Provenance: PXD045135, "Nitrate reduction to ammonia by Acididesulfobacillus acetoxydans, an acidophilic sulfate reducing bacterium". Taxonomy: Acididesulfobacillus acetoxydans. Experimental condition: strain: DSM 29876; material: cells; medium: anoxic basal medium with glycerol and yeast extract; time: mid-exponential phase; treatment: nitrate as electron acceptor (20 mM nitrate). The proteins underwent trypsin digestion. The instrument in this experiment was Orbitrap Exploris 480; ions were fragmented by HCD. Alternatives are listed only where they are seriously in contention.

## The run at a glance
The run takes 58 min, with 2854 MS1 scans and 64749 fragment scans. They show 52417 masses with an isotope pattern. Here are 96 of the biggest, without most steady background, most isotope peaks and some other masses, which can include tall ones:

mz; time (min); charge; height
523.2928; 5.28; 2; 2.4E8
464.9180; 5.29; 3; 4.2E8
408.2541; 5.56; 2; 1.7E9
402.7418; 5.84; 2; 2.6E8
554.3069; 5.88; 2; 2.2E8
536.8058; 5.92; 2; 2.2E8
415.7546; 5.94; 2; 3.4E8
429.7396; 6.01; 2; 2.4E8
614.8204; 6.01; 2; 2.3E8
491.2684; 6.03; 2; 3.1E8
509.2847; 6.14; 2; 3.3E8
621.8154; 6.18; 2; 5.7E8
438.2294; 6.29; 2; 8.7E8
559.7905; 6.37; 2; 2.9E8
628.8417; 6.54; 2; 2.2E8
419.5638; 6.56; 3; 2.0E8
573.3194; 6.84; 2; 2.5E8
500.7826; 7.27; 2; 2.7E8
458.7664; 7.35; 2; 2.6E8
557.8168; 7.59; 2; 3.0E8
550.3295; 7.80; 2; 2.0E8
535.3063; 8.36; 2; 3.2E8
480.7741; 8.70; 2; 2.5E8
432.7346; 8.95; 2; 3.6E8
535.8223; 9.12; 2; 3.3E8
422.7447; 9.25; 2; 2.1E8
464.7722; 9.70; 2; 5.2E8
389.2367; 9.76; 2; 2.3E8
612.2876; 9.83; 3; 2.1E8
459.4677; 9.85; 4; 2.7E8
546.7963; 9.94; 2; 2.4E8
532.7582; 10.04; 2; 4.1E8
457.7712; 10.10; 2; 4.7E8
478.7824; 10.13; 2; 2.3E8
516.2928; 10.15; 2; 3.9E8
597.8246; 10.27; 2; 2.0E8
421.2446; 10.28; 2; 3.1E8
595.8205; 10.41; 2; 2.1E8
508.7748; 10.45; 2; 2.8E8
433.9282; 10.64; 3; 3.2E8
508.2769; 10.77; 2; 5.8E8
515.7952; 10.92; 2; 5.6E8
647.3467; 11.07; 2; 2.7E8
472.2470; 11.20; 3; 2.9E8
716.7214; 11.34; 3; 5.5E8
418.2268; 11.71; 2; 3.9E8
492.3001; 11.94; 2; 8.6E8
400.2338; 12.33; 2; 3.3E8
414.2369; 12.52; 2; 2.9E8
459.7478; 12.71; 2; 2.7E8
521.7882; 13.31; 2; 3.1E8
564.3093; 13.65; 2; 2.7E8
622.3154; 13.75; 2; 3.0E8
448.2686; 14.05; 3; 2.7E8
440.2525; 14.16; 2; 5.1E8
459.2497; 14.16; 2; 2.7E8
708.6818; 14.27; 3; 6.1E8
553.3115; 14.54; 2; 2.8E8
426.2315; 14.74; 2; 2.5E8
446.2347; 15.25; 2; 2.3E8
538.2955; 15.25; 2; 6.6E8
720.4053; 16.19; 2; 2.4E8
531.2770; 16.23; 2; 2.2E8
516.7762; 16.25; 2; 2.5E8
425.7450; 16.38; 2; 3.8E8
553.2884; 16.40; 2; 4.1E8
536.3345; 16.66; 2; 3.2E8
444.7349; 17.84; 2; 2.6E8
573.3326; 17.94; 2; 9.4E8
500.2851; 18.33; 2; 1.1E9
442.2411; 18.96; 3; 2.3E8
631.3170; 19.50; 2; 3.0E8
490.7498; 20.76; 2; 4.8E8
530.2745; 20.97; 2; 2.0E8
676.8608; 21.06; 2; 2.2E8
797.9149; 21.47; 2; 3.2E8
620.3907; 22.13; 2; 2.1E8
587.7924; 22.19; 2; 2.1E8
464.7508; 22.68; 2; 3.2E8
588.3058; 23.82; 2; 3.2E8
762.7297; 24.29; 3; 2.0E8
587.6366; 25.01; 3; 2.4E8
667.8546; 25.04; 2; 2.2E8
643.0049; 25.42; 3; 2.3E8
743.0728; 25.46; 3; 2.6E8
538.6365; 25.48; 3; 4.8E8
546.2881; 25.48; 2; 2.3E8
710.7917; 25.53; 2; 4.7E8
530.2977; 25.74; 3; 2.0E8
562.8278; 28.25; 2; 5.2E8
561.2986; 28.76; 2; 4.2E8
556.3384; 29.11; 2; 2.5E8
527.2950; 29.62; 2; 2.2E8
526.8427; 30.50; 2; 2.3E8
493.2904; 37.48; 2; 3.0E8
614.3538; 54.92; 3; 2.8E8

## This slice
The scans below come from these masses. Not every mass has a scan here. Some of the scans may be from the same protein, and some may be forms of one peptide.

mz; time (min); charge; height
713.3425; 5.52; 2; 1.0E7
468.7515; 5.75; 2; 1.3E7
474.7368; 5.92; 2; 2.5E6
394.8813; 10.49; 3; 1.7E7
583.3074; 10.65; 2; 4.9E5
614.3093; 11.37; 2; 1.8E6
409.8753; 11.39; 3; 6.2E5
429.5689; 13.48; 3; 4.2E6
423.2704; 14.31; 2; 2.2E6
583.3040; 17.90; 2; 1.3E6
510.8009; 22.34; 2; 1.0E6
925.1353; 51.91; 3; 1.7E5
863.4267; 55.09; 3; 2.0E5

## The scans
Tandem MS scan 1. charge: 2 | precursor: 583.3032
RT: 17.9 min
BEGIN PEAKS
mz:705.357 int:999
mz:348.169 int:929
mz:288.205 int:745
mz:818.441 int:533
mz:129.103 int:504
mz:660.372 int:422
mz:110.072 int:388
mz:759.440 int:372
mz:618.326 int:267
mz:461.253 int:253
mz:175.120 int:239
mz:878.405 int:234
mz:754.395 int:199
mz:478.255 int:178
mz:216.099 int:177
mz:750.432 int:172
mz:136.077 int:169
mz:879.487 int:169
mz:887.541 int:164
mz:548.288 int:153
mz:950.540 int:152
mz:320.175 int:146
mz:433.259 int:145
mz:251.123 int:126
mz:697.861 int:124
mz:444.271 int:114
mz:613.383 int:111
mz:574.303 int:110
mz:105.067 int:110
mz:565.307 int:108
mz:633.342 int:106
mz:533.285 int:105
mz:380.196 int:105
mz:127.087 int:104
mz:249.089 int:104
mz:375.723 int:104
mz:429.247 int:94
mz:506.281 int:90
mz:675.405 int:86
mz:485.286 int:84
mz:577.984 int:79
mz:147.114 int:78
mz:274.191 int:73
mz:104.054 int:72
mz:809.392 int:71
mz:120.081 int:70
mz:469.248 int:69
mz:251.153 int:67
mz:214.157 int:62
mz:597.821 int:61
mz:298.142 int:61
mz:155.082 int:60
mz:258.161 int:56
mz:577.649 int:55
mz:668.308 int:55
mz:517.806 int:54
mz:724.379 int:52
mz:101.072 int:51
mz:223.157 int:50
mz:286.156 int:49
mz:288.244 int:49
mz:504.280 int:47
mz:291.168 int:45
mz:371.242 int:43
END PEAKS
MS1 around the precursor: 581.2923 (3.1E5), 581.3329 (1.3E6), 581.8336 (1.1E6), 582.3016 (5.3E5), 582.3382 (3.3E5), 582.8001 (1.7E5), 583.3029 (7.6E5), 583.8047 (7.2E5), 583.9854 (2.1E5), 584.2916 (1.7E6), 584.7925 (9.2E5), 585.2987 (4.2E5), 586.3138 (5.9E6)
Putative peptide: [Gln->pyro-Glu]-QVHLSGGTDLR
Confidence: almost certain
Matched peaks:
101.072	immonium Q
110.072	immonium H
175.120	y1
216.099	internal-GGT
223.157	internal-HL-CO
251.153	internal-HL
288.205	y2
320.175	a3
348.169	b3
433.259	a4
461.253	b4
469.248	y9-H2O++
478.255	y9++
504.280	y4
548.288	b5
574.303	precursor-H2O++
618.326	y6
705.357	y7
818.441	y8
878.405	b9
Further peaks fit a co-eluting peptide: MFKVGVTEVR/2 at m/z 583.33, with y2 274.191, b4 506.281, y6 660.372, y7 759.440, y8 887.541

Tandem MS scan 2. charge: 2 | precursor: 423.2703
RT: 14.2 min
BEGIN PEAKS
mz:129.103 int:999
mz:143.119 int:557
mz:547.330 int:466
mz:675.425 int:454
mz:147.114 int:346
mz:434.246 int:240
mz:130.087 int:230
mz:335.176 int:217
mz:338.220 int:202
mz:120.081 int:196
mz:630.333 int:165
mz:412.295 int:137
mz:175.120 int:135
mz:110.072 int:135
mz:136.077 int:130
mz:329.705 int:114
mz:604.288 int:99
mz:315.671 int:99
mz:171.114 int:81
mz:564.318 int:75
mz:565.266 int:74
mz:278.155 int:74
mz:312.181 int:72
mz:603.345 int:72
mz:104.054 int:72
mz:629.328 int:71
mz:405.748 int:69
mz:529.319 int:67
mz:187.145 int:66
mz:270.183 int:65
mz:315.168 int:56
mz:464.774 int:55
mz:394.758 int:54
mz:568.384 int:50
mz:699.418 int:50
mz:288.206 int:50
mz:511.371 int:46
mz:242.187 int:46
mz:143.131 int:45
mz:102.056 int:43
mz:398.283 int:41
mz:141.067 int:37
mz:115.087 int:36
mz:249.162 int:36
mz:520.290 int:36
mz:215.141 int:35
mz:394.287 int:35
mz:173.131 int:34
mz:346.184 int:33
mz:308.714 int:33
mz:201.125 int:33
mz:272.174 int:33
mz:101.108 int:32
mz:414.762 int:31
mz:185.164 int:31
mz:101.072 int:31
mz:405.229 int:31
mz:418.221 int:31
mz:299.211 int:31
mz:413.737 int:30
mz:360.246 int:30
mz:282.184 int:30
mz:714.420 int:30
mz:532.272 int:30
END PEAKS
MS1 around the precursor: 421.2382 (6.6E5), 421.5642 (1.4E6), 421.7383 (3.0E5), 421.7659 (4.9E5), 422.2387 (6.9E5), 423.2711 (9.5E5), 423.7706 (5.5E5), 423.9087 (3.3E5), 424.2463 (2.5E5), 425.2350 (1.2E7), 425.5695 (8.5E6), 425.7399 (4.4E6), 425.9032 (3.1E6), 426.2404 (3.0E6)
Putative peptide: GLKLVGMK
Confidence: almost certain
Matched peaks:
101.108	immonium K
104.054	immonium M
129.103	y1-H2O
130.087	y1-NH3
143.119	a2
147.114	y1
171.114	b2
242.187	internal-LK
270.183	internal-LVG
278.155	y2
282.184	b3-NH3
299.211	b3
329.705	y6-NH3++
335.176	y3
338.220	y6++
394.287	b4-H2O
394.758	y7++
412.295	b4
434.246	y4
547.330	y5
568.384	b6
675.425	y6

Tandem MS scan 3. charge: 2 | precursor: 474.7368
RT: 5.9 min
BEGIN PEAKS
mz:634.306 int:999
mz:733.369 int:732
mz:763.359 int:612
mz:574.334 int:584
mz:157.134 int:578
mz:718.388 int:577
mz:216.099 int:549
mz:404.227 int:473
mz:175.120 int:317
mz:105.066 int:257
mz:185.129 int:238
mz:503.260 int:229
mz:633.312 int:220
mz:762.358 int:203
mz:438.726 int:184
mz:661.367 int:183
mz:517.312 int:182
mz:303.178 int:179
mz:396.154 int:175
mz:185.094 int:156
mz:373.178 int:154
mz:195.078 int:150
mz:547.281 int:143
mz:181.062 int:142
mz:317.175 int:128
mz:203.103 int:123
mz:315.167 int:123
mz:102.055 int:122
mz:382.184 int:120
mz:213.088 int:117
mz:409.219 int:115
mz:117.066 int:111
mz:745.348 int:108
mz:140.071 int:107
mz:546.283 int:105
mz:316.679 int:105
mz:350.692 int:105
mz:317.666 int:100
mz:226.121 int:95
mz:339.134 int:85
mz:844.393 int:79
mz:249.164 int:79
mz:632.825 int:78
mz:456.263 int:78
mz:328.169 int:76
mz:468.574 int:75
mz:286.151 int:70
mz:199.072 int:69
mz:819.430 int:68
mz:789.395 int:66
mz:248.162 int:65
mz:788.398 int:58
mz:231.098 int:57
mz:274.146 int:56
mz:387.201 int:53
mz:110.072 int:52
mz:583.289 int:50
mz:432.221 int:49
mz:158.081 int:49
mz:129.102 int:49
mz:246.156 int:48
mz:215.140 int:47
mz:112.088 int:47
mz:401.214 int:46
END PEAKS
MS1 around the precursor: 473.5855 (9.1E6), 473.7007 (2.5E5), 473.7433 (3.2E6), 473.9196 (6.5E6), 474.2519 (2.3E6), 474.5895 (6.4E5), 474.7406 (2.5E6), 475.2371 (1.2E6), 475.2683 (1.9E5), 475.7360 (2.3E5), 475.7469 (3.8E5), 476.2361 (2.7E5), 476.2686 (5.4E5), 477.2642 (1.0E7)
Putative peptide: SQVMAEQR
Confidence: almost certain
Matched peaks:
102.055	immonium E
112.088	immonium R-NH3
175.120	y1
199.072	b2-NH3
216.099	b2
286.151	y2-NH3
303.178	y2
315.167	b3
432.221	y3
503.260	y4
634.306	y5
733.369	y6
844.393	y7-NH3

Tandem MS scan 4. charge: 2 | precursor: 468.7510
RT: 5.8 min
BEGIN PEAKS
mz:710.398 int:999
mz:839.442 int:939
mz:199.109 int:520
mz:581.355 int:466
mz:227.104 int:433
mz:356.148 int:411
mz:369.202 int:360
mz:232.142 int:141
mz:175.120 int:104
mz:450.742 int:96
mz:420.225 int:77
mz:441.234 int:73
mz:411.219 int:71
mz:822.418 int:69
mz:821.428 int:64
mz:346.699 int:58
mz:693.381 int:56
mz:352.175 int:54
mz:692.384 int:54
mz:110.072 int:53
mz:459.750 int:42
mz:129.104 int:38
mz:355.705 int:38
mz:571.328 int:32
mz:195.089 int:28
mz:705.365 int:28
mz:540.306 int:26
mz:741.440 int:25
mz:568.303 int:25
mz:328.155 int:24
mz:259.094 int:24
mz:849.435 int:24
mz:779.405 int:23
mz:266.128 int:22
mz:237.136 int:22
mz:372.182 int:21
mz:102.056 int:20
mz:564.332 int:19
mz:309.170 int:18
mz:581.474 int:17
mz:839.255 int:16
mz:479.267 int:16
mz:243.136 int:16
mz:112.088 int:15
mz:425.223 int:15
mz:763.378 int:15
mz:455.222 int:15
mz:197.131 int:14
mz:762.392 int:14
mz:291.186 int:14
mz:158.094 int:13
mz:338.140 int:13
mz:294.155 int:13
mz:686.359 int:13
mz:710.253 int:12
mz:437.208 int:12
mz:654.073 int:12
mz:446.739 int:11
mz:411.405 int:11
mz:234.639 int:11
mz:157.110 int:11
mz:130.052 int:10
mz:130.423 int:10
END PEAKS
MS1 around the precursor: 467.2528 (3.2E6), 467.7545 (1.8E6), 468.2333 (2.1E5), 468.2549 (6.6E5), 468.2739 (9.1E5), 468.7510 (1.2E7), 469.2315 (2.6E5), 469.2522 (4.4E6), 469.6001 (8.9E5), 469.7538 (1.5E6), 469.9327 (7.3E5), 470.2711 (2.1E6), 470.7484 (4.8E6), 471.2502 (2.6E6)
Putative peptide: PEEIVHGR
Confidence: almost certain
Matched peaks:
102.056	immonium E
110.072	immonium H
112.088	immonium R-NH3
157.110	y1-H2O
158.094	y1-NH3
175.120	y1
195.089	internal-HG
199.109	a2
227.104	b2
232.142	y2
234.639	y4++
237.136	internal-VH
243.136	internal-EI
259.094	internal-EE
294.155	internal-VHG
328.155	a3
338.140	b3-H2O
346.699	y6-H2O++
352.175	y3-NH3
355.705	y6++
356.148	b3
369.202	y3
411.219	y7-H2O++
420.225	y7++
459.750	precursor-H2O++
479.267	internal-EIVH
540.306	a5
564.332	y5-NH3
568.303	b5
581.355	y5
692.384	y6-H2O
705.365	b6
710.398	y6
821.428	y7-H2O
822.418	y7-NH3
839.442	y7

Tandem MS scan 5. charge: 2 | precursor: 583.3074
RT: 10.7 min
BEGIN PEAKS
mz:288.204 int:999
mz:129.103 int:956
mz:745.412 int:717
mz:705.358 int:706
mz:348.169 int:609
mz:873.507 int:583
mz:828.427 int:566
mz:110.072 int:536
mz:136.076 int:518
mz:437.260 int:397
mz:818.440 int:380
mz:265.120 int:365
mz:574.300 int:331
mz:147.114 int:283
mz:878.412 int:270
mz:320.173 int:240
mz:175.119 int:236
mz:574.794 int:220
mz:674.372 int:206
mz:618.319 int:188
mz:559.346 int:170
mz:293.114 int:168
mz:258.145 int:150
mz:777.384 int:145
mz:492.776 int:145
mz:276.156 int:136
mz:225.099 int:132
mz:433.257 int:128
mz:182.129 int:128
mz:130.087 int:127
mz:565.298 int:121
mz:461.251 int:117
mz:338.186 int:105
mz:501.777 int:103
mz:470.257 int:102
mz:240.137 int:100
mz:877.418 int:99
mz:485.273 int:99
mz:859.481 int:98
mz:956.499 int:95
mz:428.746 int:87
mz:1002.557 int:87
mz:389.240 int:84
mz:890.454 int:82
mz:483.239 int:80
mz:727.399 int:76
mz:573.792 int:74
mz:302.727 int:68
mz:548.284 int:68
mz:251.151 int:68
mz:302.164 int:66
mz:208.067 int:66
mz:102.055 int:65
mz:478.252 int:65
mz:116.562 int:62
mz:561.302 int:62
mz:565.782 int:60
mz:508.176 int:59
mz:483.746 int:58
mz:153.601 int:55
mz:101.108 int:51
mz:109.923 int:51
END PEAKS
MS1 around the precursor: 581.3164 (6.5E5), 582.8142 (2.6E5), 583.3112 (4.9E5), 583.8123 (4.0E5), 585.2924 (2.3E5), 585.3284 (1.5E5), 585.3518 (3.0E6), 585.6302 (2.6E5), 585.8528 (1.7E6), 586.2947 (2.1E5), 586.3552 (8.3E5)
Putative peptide: YEKADGILEK
Confidence: highly likely
Matched peaks:
101.108	immonium K
102.055	immonium E
129.103	y1-H2O
130.087	y1-NH3
136.076	immonium Y
147.114	y1
258.145	y2-H2O
265.120	a2
276.156	y2
293.114	b2
389.240	y3
428.746	y8-NH3++
437.260	y8++
492.776	y9-H2O++
501.777	y9++
559.346	y5
574.300	precursor-H2O++
574.794	precursor-NH3++
674.372	y6
727.399	y7-H2O
745.412	y7
777.384	b7
873.507	y8
890.454	b8
1002.557	y9

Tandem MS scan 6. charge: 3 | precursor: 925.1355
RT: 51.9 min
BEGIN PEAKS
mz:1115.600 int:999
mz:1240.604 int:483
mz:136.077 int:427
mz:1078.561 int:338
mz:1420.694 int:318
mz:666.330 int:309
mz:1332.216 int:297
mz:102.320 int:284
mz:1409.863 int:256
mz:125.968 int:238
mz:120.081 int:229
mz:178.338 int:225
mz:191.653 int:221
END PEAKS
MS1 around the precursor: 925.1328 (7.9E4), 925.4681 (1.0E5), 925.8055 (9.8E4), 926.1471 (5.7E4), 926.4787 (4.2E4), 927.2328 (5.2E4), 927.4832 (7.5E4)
Putative peptide: GKGFFEPTVNYIMSSPVVAMVWEGK
Confidence: about even
Matched peaks:
120.081	immonium F
136.077	immonium Y
666.330	b6
1115.600	y10
1240.604	b11
1420.694	y13

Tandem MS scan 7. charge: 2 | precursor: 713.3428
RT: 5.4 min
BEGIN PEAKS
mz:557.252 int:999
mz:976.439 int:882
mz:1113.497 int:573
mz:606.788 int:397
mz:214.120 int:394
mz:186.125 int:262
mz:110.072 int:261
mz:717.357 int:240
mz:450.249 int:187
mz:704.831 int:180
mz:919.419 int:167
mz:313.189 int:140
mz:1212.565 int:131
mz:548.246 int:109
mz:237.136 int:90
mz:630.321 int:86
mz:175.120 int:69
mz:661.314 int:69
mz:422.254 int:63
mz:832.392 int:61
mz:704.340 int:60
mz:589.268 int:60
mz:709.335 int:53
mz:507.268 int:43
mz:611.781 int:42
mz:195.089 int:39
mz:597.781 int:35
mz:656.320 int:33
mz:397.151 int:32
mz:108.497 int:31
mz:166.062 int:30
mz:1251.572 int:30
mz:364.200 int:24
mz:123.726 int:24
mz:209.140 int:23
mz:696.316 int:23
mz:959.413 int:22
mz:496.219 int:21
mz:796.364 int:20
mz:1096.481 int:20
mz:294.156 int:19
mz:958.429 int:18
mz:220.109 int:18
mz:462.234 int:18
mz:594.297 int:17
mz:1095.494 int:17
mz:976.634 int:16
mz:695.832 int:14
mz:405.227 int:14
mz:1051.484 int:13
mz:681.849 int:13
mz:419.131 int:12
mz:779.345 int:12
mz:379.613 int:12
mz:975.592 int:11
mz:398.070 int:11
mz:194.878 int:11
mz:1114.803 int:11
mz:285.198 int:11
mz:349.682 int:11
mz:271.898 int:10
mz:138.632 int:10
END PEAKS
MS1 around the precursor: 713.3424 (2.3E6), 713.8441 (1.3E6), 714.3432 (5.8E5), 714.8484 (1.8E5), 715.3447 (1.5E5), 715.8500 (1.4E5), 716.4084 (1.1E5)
Putative peptide: NVVHGSDSPASAER
Confidence: almost certain
Matched peaks:
110.072	immonium H
175.120	y1
186.125	a2
195.089	internal-HG
209.140	internal-VH-CO
214.120	b2
237.136	internal-VH
294.156	internal-VHG
313.189	b3
397.151	internal-HGSD
422.254	a4
450.249	b4
462.234	y4
507.268	b5
548.246	y11-H2O++
557.252	y11++
594.297	b6
597.781	y12-H2O++
606.788	y12++
630.321	y6
656.320	y13++
704.340	precursor-H2O++
704.831	precursor-NH3++
709.335	b7
717.357	y7
796.364	b8
832.392	y8
919.419	y9
958.429	y10-H2O
959.413	y10-NH3
976.439	y10
1051.484	b11
1095.494	y11-H2O
1096.481	y11-NH3
1113.497	y11
1212.565	y12
1251.572	b13

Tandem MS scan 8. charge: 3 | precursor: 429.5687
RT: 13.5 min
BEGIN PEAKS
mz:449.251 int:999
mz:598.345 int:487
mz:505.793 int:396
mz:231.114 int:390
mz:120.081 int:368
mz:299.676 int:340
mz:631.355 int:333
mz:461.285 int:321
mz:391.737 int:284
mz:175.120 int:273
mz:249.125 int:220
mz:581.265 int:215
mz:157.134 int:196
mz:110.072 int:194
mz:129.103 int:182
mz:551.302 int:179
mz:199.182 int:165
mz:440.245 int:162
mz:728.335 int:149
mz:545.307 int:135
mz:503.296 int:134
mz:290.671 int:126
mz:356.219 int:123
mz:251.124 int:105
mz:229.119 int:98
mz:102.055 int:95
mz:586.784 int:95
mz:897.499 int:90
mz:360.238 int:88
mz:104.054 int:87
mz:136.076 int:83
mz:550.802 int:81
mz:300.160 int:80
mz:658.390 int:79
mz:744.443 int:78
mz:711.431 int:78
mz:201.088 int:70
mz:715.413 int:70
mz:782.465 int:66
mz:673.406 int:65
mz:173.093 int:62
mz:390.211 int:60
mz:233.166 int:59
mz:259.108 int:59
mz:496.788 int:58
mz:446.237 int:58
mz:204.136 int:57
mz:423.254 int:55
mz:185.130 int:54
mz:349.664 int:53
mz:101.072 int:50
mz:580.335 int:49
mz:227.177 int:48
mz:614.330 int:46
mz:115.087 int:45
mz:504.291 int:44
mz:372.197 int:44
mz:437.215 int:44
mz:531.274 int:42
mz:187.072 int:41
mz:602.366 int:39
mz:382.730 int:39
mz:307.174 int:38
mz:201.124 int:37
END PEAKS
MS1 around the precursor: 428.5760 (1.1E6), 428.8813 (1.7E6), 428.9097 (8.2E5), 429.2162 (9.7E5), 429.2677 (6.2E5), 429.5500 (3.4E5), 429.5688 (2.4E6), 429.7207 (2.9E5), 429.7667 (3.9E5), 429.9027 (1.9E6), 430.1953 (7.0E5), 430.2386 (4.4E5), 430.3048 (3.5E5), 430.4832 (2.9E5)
Putative peptide: EFIDAIHTGKR
Confidence: almost certain
Matched peaks:
102.055	a1
110.072	immonium H
120.081	immonium F
157.134	internal-AI-CO
175.120	y1
185.130	internal-AI
187.072	internal-DA
201.124	internal-ID-CO
229.119	internal-ID
249.125	a2
259.108	b2-H2O
290.671	y5-H2O++
299.676	y5++
356.219	y6++
360.238	y3
372.197	b3-H2O
382.730	y7-H2O++
391.737	y7++
437.215	internal-DAIH
440.245	y8-H2O++
449.251	y8++
461.285	y4
496.788	y9-H2O++
505.793	y9++
580.335	y5-H2O
598.345	y5
711.431	y6
782.465	y7
897.499	y8

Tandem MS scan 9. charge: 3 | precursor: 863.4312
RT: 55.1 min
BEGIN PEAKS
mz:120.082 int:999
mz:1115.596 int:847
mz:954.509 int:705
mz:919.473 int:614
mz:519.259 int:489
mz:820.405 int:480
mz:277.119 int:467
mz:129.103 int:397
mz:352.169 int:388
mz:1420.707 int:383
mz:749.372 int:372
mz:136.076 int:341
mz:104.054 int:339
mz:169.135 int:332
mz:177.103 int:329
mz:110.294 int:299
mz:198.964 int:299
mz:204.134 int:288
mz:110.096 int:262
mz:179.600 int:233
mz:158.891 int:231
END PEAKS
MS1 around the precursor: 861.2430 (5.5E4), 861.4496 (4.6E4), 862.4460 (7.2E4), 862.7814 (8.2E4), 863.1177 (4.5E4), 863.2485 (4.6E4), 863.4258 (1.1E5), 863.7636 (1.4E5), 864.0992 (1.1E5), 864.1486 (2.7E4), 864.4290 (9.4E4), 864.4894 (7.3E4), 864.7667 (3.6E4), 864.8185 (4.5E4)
Putative peptide: GFFEPTVNYIMSSPVVAMVWEGK
Confidence: highly likely
Matched peaks:
104.054	immonium M
120.082	immonium F
129.103	y1-H2O
136.076	immonium Y
177.103	a2
204.134	y2
277.119	internal-FE
352.169	b3
519.259	y4
749.372	y6
820.405	y7
919.473	y8
1115.596	y10
1420.707	y13

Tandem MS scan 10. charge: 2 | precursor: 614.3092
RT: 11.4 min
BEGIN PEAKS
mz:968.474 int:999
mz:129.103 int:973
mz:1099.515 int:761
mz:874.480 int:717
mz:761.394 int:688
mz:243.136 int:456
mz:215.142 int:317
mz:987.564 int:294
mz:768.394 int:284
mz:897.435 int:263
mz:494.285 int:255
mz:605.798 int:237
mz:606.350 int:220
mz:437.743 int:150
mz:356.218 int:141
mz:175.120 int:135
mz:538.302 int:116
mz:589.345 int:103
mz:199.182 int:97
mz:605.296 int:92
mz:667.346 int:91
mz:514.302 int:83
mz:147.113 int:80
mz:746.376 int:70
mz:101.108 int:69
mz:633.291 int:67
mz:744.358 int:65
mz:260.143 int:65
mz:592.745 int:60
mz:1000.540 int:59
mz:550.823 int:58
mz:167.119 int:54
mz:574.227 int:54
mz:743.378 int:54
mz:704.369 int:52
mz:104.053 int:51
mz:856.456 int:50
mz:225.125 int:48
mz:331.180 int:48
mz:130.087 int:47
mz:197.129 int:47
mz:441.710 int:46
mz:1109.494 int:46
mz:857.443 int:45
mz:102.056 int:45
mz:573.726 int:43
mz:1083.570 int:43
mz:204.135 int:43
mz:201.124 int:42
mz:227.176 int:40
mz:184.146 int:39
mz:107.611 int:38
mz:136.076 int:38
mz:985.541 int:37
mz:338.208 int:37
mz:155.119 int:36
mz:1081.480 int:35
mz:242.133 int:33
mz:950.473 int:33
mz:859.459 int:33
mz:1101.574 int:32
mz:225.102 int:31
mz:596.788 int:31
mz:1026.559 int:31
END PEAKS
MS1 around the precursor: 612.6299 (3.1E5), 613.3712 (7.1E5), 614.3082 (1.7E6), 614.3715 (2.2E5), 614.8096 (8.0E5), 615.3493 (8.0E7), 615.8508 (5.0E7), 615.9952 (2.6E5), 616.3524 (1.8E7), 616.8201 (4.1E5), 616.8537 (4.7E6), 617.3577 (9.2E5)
Putative peptide: KMAETESYLR
Confidence: almost certain
Matched peaks:
101.108	a1
102.056	immonium E
104.053	immonium M
136.076	immonium Y
175.120	y1
242.133	b2-H2O
260.143	b2
331.180	b3
538.302	y4
605.798	precursor-NH3++
667.346	y5
768.394	y6
897.435	y7
968.474	y8
1099.515	y9

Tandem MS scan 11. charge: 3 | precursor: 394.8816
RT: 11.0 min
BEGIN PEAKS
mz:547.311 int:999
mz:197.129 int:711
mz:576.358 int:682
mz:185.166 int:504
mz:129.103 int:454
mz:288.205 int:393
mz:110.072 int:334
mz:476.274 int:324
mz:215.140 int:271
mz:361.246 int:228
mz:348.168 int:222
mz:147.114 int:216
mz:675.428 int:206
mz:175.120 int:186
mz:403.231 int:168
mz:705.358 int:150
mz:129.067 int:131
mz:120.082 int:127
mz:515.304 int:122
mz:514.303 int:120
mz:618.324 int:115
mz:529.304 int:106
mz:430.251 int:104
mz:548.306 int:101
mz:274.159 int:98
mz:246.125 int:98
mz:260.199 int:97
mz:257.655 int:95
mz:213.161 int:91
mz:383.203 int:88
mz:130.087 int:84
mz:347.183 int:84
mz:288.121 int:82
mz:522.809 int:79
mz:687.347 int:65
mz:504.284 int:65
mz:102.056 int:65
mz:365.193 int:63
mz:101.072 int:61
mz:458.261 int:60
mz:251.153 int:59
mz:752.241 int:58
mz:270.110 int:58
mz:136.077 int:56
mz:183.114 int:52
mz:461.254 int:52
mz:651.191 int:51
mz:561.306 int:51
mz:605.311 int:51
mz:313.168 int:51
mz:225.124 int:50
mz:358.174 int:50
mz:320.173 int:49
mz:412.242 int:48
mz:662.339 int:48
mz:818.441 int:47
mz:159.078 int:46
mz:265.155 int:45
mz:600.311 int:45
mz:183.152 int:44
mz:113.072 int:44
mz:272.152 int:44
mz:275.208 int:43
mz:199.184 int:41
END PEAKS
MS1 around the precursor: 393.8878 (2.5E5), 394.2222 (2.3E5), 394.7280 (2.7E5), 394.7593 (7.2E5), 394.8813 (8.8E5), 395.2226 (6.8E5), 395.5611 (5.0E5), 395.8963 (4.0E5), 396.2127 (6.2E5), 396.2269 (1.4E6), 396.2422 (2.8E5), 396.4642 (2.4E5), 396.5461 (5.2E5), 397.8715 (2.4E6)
Compared with scan 1, the neutral mass is about 17.03 Da heavier. Recurring here: scan 1's y1, y2, y4, y6, y7 and y8. Shifted by that mass: scan 1's b3 to 365.193.
Putative peptide: QVHLSGGTDLR
Confidence: almost certain
Matched peaks:
101.072	a1
110.072	immonium H
175.120	y1
272.152	y5-H2O++
274.159	b5-H2O++
288.205	y2
347.183	b3-H2O
348.168	b3-NH3
365.193	b3
403.231	y3
461.254	b4-NH3
504.284	y4
561.306	y5
600.311	y6-H2O
605.311	b6-NH3
618.324	y6
662.339	b7-NH3
687.347	y7-H2O
705.358	y7
818.441	y8

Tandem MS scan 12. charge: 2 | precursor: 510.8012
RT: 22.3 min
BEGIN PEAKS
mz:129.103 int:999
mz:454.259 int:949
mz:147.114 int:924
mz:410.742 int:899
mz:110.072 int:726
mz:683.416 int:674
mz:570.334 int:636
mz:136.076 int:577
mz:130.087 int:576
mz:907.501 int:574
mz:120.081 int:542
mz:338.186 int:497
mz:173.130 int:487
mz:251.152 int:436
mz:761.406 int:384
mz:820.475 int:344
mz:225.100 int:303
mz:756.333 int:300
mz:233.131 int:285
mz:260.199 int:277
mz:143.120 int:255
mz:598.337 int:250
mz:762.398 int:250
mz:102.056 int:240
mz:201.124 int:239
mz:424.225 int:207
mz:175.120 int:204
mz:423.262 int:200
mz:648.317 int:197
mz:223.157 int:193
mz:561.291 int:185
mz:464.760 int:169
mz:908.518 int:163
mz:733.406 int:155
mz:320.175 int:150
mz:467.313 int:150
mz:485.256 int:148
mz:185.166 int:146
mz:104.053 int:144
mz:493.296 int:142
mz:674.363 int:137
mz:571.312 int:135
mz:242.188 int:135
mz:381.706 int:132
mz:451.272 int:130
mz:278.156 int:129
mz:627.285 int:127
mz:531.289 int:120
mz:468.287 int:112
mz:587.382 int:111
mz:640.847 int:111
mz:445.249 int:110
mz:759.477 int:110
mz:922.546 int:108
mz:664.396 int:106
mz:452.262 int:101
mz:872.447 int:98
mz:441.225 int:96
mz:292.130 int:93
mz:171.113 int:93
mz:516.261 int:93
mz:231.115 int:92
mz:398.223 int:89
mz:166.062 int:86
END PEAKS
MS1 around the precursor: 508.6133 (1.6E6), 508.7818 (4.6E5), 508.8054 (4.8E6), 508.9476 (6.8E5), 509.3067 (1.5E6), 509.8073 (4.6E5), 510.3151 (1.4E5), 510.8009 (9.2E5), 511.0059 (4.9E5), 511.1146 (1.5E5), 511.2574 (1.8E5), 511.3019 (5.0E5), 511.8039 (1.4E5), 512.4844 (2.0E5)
Putative peptide: ISHLFYLK
Confidence: almost certain
Matched peaks:
110.072	immonium H
120.081	immonium F
129.103	y1-H2O
130.087	y1-NH3
136.076	immonium Y
147.114	y1
173.130	a2
201.124	b2
223.157	internal-HL-CO
225.100	internal-SH
242.188	y2-H2O
251.152	internal-HL
260.199	y2
320.175	b3-H2O
338.186	b3
398.223	internal-HLF
410.742	y6++
423.262	y3
424.225	internal-LFY
445.249	y7-H2O++
451.272	b4
454.259	y7++
485.256	internal-SHLF
570.334	y4
598.337	b5
683.416	y5
733.406	a6
761.406	b6
820.475	y6
907.501	y7

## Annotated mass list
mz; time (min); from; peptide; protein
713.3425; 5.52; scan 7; NVVHGSDSPASAER; ndk
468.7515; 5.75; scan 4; PEEIVHGR; Flagellar Assembly Protein A N-terminal region domain-containing protein (A0A8S0WHV0)
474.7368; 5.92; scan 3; SQVMAEQR; Flagellar Assembly Protein A N-terminal region domain-containing protein (A0A8S0WHV0)
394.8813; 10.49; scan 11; QVHLSGGTDLR; biotin synthase (A0A8S0XAJ5)
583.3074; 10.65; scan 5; YEKADGILEK; -
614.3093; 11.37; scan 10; KMAETESYLR; Flagellar Assembly Protein A N-terminal region domain-containing protein (A0A8S0WHV0)
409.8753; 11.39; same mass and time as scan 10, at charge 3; KMAETESYLR; Flagellar Assembly Protein A N-terminal region domain-containing protein (A0A8S0WHV0)
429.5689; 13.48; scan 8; EFIDAIHTGKR; Flagellar Assembly Protein A N-terminal region domain-containing protein (A0A8S0WHV0)
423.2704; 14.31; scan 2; GLKLVGMK; ndk
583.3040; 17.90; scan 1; [Gln->pyro-Glu]-QVHLSGGTDLR; biotin synthase (A0A8S0XAJ5)
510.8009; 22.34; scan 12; ISHLFYLK; biotin synthase (A0A8S0XAJ5)
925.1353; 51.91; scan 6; GKGFFEPTVNYIMSSPVVAMVWEGK (uncertain); ndk, if the peptide is right
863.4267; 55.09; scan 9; GFFEPTVNYIMSSPVVAMVWEGK; ndk

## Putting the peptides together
- Scans 1, 11 and 12: 2 peptides of biotin synthase (DEACI_0592, A0A8S0XAJ5). These scans cover residues 120-130 and 229-236 of its 359 residues.
- Scans 2, 7 and 9: 3 peptides of Nucleoside diphosphate kinase (ndk, A0A8S0X3A2). These scans cover residues 29-36, 56-78 and 112-125 of its 149 residues. Scan 6 may belong here too.
- Scans 3, 4, 8 and 10: 4 peptides of Flagellar Assembly Protein A N-terminal region domain-containing protein (DEACI_0234, A0A8S0WHV0). These scans cover residues 2-9, 263-270, 483-492 and 502-512 of its 687 residues.